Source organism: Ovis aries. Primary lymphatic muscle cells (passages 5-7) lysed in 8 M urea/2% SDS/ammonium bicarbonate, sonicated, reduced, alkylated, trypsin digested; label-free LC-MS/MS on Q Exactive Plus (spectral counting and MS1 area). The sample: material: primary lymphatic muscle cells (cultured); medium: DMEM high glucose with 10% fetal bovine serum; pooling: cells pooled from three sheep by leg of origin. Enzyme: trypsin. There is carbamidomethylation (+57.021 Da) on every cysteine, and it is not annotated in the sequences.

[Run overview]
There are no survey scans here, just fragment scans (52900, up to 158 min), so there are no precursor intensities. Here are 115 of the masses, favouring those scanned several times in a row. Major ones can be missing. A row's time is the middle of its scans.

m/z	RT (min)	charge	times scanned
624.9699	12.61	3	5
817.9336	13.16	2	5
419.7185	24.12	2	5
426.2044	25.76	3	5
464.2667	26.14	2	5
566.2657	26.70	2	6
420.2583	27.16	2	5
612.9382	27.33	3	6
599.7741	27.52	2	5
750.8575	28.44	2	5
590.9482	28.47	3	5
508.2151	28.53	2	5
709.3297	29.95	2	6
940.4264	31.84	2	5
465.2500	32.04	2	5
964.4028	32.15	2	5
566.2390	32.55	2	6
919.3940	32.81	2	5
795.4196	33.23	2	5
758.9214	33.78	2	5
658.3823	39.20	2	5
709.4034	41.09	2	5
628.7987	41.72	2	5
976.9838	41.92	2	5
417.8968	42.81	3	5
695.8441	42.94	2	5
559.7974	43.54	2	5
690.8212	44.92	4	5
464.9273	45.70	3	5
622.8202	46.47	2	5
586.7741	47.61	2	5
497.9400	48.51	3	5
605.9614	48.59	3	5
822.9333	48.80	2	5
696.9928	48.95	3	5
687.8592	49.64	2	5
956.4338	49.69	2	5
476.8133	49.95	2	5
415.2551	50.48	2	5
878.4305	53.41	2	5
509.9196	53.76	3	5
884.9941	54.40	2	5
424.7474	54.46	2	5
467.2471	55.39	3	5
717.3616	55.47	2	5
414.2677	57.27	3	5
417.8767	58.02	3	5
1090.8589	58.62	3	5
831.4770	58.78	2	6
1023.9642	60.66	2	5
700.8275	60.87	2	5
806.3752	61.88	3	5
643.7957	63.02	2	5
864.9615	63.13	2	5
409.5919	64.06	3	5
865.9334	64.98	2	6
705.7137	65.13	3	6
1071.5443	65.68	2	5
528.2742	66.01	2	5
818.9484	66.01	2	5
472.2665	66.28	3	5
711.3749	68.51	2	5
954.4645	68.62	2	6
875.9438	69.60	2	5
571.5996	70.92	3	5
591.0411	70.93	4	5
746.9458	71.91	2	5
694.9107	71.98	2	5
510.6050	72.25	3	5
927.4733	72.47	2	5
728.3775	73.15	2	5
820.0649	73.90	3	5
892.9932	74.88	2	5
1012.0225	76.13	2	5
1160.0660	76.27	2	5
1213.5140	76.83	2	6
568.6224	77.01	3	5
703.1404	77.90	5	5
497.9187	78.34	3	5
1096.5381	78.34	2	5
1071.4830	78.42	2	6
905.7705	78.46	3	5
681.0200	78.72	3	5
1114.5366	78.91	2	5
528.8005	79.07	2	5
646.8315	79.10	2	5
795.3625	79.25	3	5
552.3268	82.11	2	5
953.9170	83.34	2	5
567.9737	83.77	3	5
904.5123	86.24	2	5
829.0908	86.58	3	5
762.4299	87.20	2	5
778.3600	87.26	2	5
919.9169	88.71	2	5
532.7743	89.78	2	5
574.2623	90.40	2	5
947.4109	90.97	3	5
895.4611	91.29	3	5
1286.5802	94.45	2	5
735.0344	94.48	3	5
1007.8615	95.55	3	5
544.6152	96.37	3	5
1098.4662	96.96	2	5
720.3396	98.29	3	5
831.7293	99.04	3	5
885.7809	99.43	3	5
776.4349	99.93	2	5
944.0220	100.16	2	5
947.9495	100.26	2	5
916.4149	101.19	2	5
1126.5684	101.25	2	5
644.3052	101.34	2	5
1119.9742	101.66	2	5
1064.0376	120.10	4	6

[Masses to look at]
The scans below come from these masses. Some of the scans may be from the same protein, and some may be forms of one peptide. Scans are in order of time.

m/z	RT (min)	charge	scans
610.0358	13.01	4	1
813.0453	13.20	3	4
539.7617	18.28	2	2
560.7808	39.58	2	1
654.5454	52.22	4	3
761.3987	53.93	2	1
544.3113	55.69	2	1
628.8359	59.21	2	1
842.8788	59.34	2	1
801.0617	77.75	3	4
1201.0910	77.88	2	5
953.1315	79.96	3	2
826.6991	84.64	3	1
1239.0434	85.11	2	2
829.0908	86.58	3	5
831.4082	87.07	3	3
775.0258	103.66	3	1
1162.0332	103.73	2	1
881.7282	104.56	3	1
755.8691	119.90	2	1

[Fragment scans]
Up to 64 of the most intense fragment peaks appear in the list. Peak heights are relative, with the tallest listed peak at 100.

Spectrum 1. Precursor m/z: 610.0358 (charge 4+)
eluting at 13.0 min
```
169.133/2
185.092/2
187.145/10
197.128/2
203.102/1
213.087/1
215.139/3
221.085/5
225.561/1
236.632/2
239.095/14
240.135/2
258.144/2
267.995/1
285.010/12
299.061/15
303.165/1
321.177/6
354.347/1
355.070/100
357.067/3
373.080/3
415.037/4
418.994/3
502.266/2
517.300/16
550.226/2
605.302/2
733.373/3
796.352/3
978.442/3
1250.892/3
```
First choice: GSTIETEQKEDKNEDSEPVSSK (60%); else something else (40%)
Protein: Delta(14)-sterol reductase LBR (JEQ12_003595, A0A835ZUP1), if the peptide is right
Identified fragments: 517.300 = y5+, 321.177 = y3+, 733.373 = y7+, 303.165 = y3-H2O+

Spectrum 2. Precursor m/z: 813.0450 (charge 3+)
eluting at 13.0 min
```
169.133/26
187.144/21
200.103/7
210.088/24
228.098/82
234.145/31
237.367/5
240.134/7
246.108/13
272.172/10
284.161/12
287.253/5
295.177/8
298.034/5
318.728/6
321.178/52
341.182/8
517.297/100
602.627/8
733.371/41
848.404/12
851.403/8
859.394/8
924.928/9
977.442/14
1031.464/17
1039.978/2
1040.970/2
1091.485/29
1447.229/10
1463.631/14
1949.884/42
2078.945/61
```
First choice: GSTIETEQKEDKNEDSEPVSSK (99%)
Protein: Delta(14)-sterol reductase LBR (JEQ12_003595, A0A835ZUP1)
Identified fragments: 517.297 = y5+, 228.098 = b3-H2O+, 2078.945 = y18+, 321.178 = y3+, 1949.884 = y17+, 733.371 = y7+, 234.145 = y2+, 1091.485 = y10+, 1031.464 = y18-NH3++, 977.442 = y9+, 246.108 = b3+, 848.404 = y8+, 284.161 = internal PVS, 924.928 = y16++, 851.403 = y15-H2O++, 341.182 = b4-H2O+, 1039.978 = y18++

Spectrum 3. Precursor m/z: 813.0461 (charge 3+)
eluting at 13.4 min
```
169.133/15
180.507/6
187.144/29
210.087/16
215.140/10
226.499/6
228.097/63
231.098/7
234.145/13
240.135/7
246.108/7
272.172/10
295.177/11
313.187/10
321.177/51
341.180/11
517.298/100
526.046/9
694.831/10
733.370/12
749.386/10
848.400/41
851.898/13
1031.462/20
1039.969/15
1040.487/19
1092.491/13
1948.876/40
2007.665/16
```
The same precursor as scan 2 and at about the same time. Shared peaks include that scan's b3+, y2+, y3+, y5+, y7+, y8+ and y18++.
First choice: GSTIETEQKEDKNEDSEPVSSK (90%)
Protein: Delta(14)-sterol reductase LBR (JEQ12_003595, A0A835ZUP1)
Identified fragments: 517.298 = y5+, 228.097 = b3-H2O+, 321.177 = y3+, 848.400 = y8+, 187.144 = internal TI-CO, 1031.462 = y18-NH3++, 1039.969 = y18++, 851.898 = y15-NH3++, 234.145 = y2+, 733.370 = y7+, 341.180 = b4-H2O+, 215.140 = internal TI, 246.108 = b3+, 231.098 = internal ET

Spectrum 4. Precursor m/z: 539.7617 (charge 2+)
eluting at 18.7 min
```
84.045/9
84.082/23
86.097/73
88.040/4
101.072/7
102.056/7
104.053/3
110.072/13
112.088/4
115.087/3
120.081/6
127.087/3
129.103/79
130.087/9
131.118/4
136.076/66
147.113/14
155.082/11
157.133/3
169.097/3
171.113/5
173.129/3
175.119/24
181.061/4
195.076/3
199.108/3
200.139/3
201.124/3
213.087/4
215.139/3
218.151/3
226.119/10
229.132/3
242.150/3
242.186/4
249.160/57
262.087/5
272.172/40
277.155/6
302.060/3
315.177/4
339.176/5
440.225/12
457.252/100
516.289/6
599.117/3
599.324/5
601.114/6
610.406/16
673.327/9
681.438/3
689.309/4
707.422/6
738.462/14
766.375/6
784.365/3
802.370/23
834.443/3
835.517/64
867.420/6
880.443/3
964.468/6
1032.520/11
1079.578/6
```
First choice: YIETDPANR (90%)
Protein: Gelsolin (GSN, A0AC11AVD9)
Identified fragments: 457.252 = y4+, 86.097 = imm. L/I, 136.076 = imm. Y, 249.160 = a2+, 175.119 = y1+, 802.370 = y7+, 440.225 = y4-NH3+, 673.327 = y6+, 84.045 = imm. E-H2O, 102.056 = imm. E, 277.155 = b2+, 88.040 = imm. D, 112.088 = imm. R-NH3, 213.087 = internal DP, 229.132 = y4++, 784.365 = y7-H2O+, 169.097 = internal PA
Likely co-fragmented peptide: LKPGAPLRPK, charge 2, m/z 538.85; its peaks: 147.113 = y1+, 242.186 = b2+, 610.406 = y5+, 681.438 = y6+, 738.462 = y7+, 835.517 = y8+

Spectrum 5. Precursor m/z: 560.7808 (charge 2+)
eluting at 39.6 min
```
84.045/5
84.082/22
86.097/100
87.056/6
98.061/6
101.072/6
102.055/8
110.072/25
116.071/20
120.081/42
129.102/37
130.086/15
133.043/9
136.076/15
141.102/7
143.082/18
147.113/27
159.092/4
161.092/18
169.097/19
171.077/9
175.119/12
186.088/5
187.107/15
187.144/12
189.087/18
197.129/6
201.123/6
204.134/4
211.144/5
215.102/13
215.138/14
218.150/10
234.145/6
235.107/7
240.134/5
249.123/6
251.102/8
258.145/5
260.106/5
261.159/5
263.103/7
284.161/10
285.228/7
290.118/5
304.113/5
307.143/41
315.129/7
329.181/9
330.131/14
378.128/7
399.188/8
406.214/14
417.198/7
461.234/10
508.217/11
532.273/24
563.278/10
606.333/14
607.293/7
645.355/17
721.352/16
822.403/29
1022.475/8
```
First choice: QGLQCKVCK (90%)
Protein: Protein kinase C epsilon type (JEQ12_013999, A0A6P3E2N3)
Identified fragments: 86.097 = imm. L/I, 307.143 = y2+, 129.102 = y1-H2O+, 822.403 = y6+, 147.113 = y1+, 84.082 = imm. K-NH3, 130.086 = y1-NH3+, 406.214 = y3+, 133.043 = imm. C(cam), 101.072 = a1+, 84.045 = imm. Q-NH3, 186.088 = b2+, 290.118 = y2-NH3+

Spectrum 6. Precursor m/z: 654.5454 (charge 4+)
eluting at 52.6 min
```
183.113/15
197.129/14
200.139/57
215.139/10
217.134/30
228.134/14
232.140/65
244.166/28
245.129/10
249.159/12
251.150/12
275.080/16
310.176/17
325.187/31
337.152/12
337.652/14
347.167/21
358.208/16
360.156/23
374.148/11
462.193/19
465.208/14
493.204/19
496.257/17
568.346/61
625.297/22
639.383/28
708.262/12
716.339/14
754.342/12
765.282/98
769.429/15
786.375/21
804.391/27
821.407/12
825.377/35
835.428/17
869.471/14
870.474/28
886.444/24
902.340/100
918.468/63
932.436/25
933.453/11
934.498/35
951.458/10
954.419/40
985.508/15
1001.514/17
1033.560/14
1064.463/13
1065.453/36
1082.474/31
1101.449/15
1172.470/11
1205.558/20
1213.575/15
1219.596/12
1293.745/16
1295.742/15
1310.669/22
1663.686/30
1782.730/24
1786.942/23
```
First choice: VPFDAATLHTSTAMAAQHGMDDDGR (90%)
Protein: Gelsolin (GSN, A0AC11AVD9)
Identified fragments: 902.340 = y8+, 765.282 = y7+, 232.140 = y2+, 1663.686 = y16+, 1782.730 = y17-H2O+, 360.156 = internal PFD, 347.167 = y3+, 462.193 = y4+, 1101.449 = y10+, 197.129 = b2+, 708.262 = y6+, 1172.470 = y11+

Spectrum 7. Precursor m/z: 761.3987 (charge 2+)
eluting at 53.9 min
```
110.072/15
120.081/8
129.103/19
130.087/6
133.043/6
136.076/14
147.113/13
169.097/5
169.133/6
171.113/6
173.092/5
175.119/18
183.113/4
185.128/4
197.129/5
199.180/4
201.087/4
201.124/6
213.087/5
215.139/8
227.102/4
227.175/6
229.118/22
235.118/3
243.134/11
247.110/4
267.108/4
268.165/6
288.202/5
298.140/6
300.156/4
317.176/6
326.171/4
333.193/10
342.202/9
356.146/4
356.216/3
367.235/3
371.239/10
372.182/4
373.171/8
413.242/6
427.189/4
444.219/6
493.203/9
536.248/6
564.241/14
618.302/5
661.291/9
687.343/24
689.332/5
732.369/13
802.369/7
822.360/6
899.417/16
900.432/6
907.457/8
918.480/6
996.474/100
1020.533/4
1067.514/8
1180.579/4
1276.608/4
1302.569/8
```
First choice: VEILAPPDGSVPGDR (99%)
Protein: Aminoacyl tRNA synthetase complex interacting multifunctional protein 1 (AIMP1, A0AC11CTN6)
Identified fragments: 996.474 = y10+, 687.343 = y7+, 229.118 = b2+, 175.119 = y1+, 899.417 = y9+, 342.202 = b3+, 1067.514 = y11+, 802.369 = y8+, 444.219 = y4+, 201.124 = a2+, 427.189 = y4-NH3+, 356.216 = internal EIL

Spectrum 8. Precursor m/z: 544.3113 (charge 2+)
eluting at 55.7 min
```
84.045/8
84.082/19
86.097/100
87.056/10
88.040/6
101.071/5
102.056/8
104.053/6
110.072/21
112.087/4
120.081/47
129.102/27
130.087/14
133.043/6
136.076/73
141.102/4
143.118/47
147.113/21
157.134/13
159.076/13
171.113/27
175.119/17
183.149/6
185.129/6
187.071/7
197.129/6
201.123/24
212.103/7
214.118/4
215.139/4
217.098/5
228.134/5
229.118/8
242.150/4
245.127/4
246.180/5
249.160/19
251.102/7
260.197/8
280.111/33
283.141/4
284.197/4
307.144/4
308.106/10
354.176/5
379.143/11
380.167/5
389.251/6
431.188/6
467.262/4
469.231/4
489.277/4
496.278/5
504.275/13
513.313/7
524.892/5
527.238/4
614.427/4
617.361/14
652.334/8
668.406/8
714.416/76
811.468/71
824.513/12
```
First choice: LYPPLDTIR (95%)
Protein: Malic enzyme 1 (ME1, A0AC11EHE7)
Identified fragments: 86.097 = imm. L/I, 714.416 = y6+, 136.076 = imm. Y, 811.468 = y7+, 201.123 = internal LD-CO, 249.160 = a2+, 175.119 = y1+, 617.361 = y5+, 504.275 = y4+, 229.118 = internal LD, 88.040 = imm. D, 389.251 = y3+, 197.129 = internal TI-H2O, 215.139 = internal TI, 112.087 = imm. R-NH3

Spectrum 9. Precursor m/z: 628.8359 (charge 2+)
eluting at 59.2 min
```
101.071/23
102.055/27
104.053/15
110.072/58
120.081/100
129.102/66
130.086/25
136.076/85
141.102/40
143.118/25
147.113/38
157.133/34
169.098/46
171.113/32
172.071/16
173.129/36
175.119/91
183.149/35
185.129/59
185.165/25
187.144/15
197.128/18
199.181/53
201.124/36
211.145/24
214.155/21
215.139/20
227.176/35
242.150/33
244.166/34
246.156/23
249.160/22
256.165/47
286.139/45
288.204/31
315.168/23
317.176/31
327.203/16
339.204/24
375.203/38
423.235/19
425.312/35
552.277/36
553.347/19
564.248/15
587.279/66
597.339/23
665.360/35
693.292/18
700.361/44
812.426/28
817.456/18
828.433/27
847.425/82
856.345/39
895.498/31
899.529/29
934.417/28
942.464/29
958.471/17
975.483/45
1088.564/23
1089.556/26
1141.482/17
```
First choice: APLQFLPDEAR (99%)
Protein: NADH:ubiquinone oxidoreductase subunit C2 (NDUFC2, A0AC11ERJ7)
Identified fragments: 120.081 = imm. F, 175.119 = y1+, 847.425 = y7+, 587.279 = y5+, 169.098 = b2+, 975.483 = y8+, 700.361 = y6+, 141.102 = a2+, 375.203 = y3+, 102.055 = imm. E, 339.204 = internal PLQ, 1088.564 = y9+, 246.156 = y2+, 101.071 = imm. Q, 958.471 = y8-NH3+

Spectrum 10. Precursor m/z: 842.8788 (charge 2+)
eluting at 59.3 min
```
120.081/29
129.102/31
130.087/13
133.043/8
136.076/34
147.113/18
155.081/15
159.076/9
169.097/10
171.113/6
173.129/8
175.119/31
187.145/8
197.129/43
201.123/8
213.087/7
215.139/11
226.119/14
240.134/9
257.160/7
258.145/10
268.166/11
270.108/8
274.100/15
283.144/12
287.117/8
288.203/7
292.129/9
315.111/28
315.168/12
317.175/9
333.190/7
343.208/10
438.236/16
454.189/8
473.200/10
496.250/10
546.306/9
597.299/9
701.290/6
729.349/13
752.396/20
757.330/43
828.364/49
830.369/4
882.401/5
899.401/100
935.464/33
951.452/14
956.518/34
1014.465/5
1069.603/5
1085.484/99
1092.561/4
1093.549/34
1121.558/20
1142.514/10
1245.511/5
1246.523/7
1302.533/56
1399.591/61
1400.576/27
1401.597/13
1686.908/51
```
First choice: LTAPGCWAACTSFSR (99%)
Protein: Proteolipid protein 2 (JEQ12_019985, A0A6P7DJ05)
Identified fragments: 899.401 = y8+, 1085.484 = y9+, 1399.591 = y12+, 1302.533 = y11+, 828.364 = y7+, 757.330 = y6+, 197.129 = b2-H2O+, 175.119 = y1+, 120.081 = imm. F, 315.111 = internal PGC, 155.081 = internal PG, 226.119 = internal APG, 268.166 = b3-H2O+, 215.139 = b2+, 169.097 = internal AP, 496.250 = y4+, 597.299 = y5+, 187.145 = a2+, 133.043 = imm. C(cam), 1246.523 = y10+ iso1, 1245.511 = y10+

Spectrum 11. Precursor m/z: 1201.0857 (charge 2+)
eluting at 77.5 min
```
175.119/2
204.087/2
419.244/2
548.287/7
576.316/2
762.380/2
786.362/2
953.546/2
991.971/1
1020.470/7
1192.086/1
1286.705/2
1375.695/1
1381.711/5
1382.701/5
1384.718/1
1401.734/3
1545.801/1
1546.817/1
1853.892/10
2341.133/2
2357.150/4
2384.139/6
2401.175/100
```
First choice: DPDQTEGLGLSYLSSHIANVER (60%); else something else (40%)
Protein: Gelsolin (GSN, A0AC11AVD9), if the peptide is right
Identified fragments: 2401.175 = precursor+, 175.119 = y1+, 1192.086 = precursor-H2O++, 1546.817 = y14+ iso1, 1545.801 = y14+, 1375.695 = y12+

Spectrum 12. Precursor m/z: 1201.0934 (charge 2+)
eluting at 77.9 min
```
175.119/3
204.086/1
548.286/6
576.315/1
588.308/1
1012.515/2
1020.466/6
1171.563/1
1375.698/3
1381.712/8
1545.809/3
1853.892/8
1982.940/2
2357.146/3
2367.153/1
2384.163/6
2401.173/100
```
First choice: DPDQTEGLGLSYLSSHIANVER (60%); else something else (40%)
Protein: Gelsolin (GSN, A0AC11AVD9), if the peptide is right
Identified fragments: 2401.173 = precursor+, 1375.698 = y12+, 1545.809 = y14+, 175.119 = y1+, 1012.515 = y9+, 588.308 = y5+

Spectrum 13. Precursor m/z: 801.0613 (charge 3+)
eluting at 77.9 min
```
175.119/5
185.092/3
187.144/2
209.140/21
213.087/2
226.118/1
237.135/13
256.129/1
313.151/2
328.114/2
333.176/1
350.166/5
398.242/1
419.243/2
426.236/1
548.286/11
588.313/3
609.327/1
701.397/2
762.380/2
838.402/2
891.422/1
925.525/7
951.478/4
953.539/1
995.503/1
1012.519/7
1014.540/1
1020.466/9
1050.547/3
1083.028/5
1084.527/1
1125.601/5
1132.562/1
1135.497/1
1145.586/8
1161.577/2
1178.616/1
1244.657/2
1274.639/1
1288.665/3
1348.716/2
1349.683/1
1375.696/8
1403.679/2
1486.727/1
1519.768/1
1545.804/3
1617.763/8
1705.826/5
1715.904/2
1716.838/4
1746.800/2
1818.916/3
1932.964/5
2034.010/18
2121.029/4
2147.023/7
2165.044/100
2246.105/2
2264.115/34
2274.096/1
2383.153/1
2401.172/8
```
First choice: DPDQTEGLGLSYLSSHIANVER (90%)
Protein: Gelsolin (GSN, A0AC11AVD9)
Identified fragments: 1375.696 = y12+, 2401.172 = precursor+, 1012.519 = y9+, 1125.601 = y10+, 175.119 = y1+, 185.092 = a2+, 588.313 = y5+, 1288.665 = y11+, 1545.804 = y14+, 213.087 = b2+, 701.397 = y6+, 328.114 = b3+, 1715.904 = y16+

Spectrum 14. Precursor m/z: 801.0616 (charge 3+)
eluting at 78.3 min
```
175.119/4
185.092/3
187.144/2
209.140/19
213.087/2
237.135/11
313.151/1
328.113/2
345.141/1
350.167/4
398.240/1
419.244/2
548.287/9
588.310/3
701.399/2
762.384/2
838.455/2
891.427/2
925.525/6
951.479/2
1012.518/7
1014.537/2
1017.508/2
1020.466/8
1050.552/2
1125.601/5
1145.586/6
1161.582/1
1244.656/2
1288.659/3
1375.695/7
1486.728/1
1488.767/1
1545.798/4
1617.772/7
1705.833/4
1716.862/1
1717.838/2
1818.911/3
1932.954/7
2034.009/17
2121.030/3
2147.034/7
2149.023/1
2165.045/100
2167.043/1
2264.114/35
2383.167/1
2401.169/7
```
Same precursor as scan 13 and at about the same time. The peaks in common include that scan's y1+, y5+, y6+, y9+, y10+, y11+, y12+ and y14+.
First choice: DPDQTEGLGLSYLSSHIANVER (90%)
Protein: Gelsolin (GSN, A0AC11AVD9)
Identified fragments: 2401.169 = precursor+, 1375.695 = y12+, 1012.518 = y9+, 1125.601 = y10+, 175.119 = y1+, 1545.798 = y14+, 588.310 = y5+, 1288.659 = y11+, 185.092 = a2+, 838.455 = y7+, 328.113 = b3+, 213.087 = b2+, 701.399 = y6+, 1488.767 = y13+

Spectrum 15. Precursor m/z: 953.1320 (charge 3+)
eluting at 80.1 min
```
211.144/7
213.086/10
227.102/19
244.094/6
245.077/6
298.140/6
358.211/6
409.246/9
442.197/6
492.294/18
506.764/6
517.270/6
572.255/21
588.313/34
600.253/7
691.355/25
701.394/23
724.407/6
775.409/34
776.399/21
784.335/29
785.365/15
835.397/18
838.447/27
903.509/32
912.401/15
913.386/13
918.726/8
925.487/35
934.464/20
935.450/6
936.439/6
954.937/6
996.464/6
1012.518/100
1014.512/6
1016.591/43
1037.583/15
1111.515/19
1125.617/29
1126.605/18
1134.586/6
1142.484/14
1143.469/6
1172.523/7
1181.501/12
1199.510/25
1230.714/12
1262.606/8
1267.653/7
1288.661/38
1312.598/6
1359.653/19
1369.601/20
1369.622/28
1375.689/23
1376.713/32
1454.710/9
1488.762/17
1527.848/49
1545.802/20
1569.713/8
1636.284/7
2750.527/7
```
Relative to scan 14, the neutral mass is about 456.21 Da heavier. The peaks in common include that scan's y6+, y7+, y9+, y10+, y11+, y12+, y13+ and y14+. Moved by the same mass: that scan's b3+ to 784.335 (b6+ here).
First choice: NWRDPDQTEGLGLSYLSSHIANVER (99%)
Protein: Gelsolin (GSN, A0AC11AVD9)
Identified fragments: 1012.518 = y9+, 1288.661 = y11+, 925.487 = y8+, 588.313 = y5+, 1125.617 = y10+, 784.335 = b6+, 1369.622 = b12+, 838.447 = y7+, 1199.510 = b10+, 1375.689 = y12+, 701.394 = y6+, 572.255 = b4+, 1545.802 = y14+, 1488.762 = y13+, 912.401 = b7+, 785.365 = b14++, 1142.484 = b9+, 1181.501 = b10-H2O+, 213.086 = internal DP, 1569.713 = b14+, 600.253 = b10++, 244.094 = internal DQ, 517.270 = y4+, 1312.598 = b11+, 506.764 = y9++, 1134.586 = y21-H2O++

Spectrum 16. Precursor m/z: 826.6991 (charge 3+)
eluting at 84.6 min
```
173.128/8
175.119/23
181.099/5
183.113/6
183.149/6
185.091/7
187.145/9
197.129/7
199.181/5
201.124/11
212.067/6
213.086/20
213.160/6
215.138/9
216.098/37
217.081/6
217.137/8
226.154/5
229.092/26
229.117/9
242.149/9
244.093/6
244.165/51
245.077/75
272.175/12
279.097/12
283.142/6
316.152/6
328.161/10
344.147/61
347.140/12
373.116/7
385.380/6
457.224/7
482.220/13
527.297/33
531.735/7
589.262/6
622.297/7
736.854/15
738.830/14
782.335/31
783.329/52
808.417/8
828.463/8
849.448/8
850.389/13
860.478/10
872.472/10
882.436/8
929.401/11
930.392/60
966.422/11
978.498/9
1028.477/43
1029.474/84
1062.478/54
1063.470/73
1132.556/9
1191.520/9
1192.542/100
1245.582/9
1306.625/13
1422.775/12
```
First choice: SQMYSADYDQILPDCYPWPK as its M+1 isotope (85%); else something else (15%)
Protein: Malic enzyme 1 (ME1, A0AC11EHE7)
Identified fragments: 1062.478 = y8+, 244.165 = y2+, 216.098 = b2+, 527.297 = y4+, 850.389 = y6+, 347.140 = b3+, 531.735 = y8++, 226.154 = y2-H2O+

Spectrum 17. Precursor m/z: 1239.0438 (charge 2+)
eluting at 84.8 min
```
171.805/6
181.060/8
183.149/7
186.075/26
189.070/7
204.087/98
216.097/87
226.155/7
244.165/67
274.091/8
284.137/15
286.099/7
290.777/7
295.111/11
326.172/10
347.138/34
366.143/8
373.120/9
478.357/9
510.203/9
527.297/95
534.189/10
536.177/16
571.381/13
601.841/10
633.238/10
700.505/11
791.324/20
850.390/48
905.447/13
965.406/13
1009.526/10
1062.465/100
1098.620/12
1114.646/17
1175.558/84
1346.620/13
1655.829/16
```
First choice: SQMYSADYDQILPDCYPWPK (90%)
Protein: Malic enzyme 1 (ME1, A0AC11EHE7)
Identified fragments: 1062.465 = y8+, 527.297 = y4+, 216.097 = b2+, 1175.558 = y9+, 244.165 = y2+, 850.390 = y6+, 347.138 = b3+, 536.177 = internal PDCY, 284.137 = internal PW, 965.406 = y7+, 295.111 = internal MY, 326.172 = internal LPD, 510.203 = b4+, 373.120 = internal PDC, 226.155 = y2-H2O+

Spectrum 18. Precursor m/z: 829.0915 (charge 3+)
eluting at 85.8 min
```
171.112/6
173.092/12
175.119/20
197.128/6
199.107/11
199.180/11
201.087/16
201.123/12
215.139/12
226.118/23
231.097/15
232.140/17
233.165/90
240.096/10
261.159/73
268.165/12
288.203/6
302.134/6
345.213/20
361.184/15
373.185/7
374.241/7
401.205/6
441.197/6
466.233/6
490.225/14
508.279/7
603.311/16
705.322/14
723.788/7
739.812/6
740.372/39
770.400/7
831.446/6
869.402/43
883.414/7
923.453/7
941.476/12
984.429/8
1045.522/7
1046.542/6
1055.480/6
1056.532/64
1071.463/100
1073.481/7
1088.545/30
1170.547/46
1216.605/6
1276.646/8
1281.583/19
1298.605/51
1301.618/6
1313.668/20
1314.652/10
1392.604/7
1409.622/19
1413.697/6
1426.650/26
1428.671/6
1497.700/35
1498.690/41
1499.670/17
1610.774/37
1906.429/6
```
First choice: IFLTTAEVIAQQVSDEHLEEGR (99%)
Protein: Malic enzyme 1 (ME1, A0AC11EHE7)
Identified fragments: 1071.463 = y9+, 233.165 = a2+, 261.159 = b2+, 1056.532 = y19++, 1298.605 = y11+, 1170.547 = y10+, 869.402 = y7+, 1498.690 = y13+ iso1, 740.372 = y6+, 1610.774 = y14+, 1497.700 = y13+, 1426.650 = y12+, 175.119 = y1+, 1281.583 = y11-NH3+, 1409.622 = y12-NH3+, 232.140 = y2+, 201.087 = internal AE, 603.311 = y5+, 361.184 = y3+, 490.225 = y4+, 705.322 = y12-NH3++, 173.092 = internal TA, 215.139 = internal LT, 984.429 = y8+, 374.241 = b3+, 302.134 = internal TAE, 401.205 = internal TAEV, 197.128 = internal LT-H2O

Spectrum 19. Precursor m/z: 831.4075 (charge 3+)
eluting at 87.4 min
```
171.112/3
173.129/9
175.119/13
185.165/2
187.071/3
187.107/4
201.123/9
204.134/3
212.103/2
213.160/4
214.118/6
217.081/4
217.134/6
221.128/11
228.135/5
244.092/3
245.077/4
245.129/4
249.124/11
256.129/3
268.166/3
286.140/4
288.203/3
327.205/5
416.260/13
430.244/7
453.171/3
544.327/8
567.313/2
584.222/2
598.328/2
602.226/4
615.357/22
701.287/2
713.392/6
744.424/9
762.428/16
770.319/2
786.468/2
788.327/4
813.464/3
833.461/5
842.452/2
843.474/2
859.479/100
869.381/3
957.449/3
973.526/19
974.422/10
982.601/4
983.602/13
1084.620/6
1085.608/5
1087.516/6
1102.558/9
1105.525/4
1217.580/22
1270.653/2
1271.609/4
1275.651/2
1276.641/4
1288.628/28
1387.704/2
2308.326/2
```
First choice: VSN(deam)GAGTMSVSLVADENPFAQGALR (85%); else something else (15%)
Protein: Gelsolin (GSN, A0AC11AVD9)
Identified fragments: 859.479 = y8+, 1288.628 = y12+, 615.357 = y6+, 1217.580 = y11+, 973.526 = y9+, 762.428 = y7+, 416.260 = y4+, 175.119 = y1+, 974.422 = b11-H2O+, 173.129 = internal SL-CO, 201.123 = internal SL, 1102.558 = y10+, 544.327 = y5+, 430.244 = y8++, 1087.516 = b12-H2O+, 217.134 = internal PF-CO, 245.077 = internal DE, 1271.609 = y12-NH3+, 1105.525 = b12+, 286.140 = internal VAD, 788.327 = b9-H2O+, 245.129 = internal PF, 213.160 = internal LV, 217.081 = internal DE-CO, 187.107 = b2+, 288.203 = y2+, 187.071 = internal AD, 171.112 = internal VA, 244.092 = internal EN, 701.287 = b8-H2O+, 842.452 = y8-NH3+, 212.103 = internal NP, 598.328 = y6-NH3+, 185.165 = internal LV-CO, 1387.704 = y13+

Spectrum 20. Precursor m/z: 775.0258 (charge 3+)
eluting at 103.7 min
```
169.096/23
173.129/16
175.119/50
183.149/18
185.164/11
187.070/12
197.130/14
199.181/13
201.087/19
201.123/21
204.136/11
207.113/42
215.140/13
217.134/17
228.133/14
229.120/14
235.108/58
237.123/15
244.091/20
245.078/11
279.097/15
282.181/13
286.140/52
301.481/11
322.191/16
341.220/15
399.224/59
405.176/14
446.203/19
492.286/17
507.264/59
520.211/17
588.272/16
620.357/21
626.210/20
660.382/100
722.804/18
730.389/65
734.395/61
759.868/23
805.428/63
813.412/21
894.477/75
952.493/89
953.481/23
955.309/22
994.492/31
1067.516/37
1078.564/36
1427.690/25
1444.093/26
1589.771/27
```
First choice: YGMNCLIQFEDFANINAFR (99%)
Protein: Malic enzyme 1 (ME1, A0AC11EHE7)
Identified fragments: 952.493 = y8+, 805.428 = y7+, 734.395 = y6+, 507.264 = y4+, 175.119 = y1+, 1067.516 = y9+, 620.357 = y5+, 626.210 = b5+, 322.191 = y2+, 405.176 = internal QFE

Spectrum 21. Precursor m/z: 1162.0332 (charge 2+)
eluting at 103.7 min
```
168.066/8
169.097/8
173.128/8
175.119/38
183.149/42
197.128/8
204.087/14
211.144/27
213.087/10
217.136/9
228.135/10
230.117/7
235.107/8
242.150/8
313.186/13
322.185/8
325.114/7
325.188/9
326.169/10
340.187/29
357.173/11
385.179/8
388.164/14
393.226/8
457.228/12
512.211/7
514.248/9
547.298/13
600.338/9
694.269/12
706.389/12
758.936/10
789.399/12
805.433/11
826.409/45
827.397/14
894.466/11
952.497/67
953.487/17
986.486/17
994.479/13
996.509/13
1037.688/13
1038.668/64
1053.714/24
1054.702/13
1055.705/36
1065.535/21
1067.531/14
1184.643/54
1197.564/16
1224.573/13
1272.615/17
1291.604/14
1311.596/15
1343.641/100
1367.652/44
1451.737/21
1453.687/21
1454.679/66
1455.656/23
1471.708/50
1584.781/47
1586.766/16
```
Same neutral mass as scan 20, in a different charge state and at about the same time. Shared peaks include that scan's y1+, y2+, y7+, y8+ and y9+.
First choice: YGMNCLIQFEDFANINAFR (99%)
Protein: Malic enzyme 1 (ME1, A0AC11EHE7)
Identified fragments: 1343.641 = y11+, 952.497 = y8+, 1454.679 = y12-NH3+, 1471.708 = y12+, 1584.781 = y13+, 175.119 = y1+, 1453.687 = y12-H2O+, 986.486 = y16++, 388.164 = internal NCL, 1067.531 = y9+, 805.433 = y7+, 322.185 = y2+, 393.226 = y3+

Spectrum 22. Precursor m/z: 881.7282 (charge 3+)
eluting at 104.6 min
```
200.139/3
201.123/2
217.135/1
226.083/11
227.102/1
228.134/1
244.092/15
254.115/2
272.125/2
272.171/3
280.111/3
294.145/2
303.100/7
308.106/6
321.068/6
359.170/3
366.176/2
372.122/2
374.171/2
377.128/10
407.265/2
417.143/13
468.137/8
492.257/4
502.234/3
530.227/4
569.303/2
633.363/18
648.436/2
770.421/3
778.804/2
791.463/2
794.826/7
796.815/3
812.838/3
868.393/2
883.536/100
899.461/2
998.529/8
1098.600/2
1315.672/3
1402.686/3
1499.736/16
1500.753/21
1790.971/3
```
First choice: (ac)-MENLFCCFPSSMVVEHPEFLK (99%)
Protein: Gelsolin (GSN, A0AC11AVD9)
Identified fragments: 633.363 = y5+, 417.143 = b3+, 468.137 = internal FCC, 998.529 = y8+, 303.100 = b2+, 530.227 = b4+, 1315.672 = y11+, 770.421 = y6+, 502.234 = a4+, 374.171 = internal PEF, 899.461 = y7+, 407.265 = y3+, 366.176 = internal VEH, 272.125 = internal PSS, 254.115 = internal PSS-H2O

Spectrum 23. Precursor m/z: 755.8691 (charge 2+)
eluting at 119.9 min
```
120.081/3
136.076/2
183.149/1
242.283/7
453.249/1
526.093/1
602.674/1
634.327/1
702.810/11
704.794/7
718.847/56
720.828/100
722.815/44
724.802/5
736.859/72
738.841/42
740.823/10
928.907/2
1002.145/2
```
First choice: QPNIYQAVNFCR as its M+1 isotope (25%); else something else (75%)
Protein: Delta(14)-sterol reductase LBR (JEQ12_003595, A0A835ZUP1), if the peptide is right
Identified fragments: 120.081 = imm. F, 136.076 = imm. Y, 453.249 = b4+

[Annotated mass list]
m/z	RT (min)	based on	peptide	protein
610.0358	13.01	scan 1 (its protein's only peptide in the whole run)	GSTIETEQKEDKNEDSEPVSSK (uncertain)	Delta(14)-sterol reductase LBR (A0A835ZUP1), if the peptide is right (rests on one peptide)
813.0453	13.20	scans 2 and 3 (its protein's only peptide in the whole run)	GSTIETEQKEDKNEDSEPVSSK	Delta(14)-sterol reductase LBR (A0A835ZUP1) (rests on one peptide)
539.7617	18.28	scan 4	YIETDPANR	GSN
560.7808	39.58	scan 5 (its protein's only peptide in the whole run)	QGLQCKVCK	Protein kinase C epsilon type (A0A6P3E2N3) (rests on one peptide)
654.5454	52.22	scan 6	VPFDAATLHTSTAMAAQHGMDDDGR	GSN
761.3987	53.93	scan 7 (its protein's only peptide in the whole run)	VEILAPPDGSVPGDR	AIMP1 (rests on one peptide)
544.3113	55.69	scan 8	LYPPLDTIR	ME1
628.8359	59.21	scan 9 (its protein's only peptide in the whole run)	APLQFLPDEAR	NDUFC2 (rests on one peptide)
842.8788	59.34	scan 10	LTAPGCWAACTSFSR	Proteolipid protein 2 (A0A6P7DJ05)
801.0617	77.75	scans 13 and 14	DPDQTEGLGLSYLSSHIANVER	GSN
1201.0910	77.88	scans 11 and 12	DPDQTEGLGLSYLSSHIANVER (uncertain)	GSN, if the peptide is right
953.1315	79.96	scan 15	NWRDPDQTEGLGLSYLSSHIANVER	GSN
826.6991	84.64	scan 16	SQMYSADYDQILPDCYPWPK as its M+1 isotope	ME1
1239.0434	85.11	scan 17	SQMYSADYDQILPDCYPWPK	ME1
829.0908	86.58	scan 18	IFLTTAEVIAQQVSDEHLEEGR	ME1
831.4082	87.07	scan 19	VSN(deam)GAGTMSVSLVADENPFAQGALR	GSN
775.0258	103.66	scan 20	YGMNCLIQFEDFANINAFR	ME1
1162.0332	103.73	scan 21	YGMNCLIQFEDFANINAFR	ME1
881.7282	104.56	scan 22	(ac)-MENLFCCFPSSMVVEHPEFLK	GSN
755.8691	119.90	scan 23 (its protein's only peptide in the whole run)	QPNIYQAVNFCR as its M+1 isotope (only a guess)	Delta(14)-sterol reductase LBR (A0A835ZUP1), if the peptide is right (rests on one peptide)

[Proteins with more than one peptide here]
- Scans 4, 6, 13, 14, 15, 19 and 22: 6 peptides of Gelsolin (GSN, A0AC11AVD9). These scans cover residues 1-21, 263-287, 355-404 and 690-698 of its 742 residues. Scans 11 and 12 may belong here too.
- Scans 8, 16, 17, 18, 20 and 21: 4 peptides of Malic enzyme 1 (ME1, A0AC11EHE7). These scans cover residues 262-280, 503-533 and 568-587 of its 597 residues.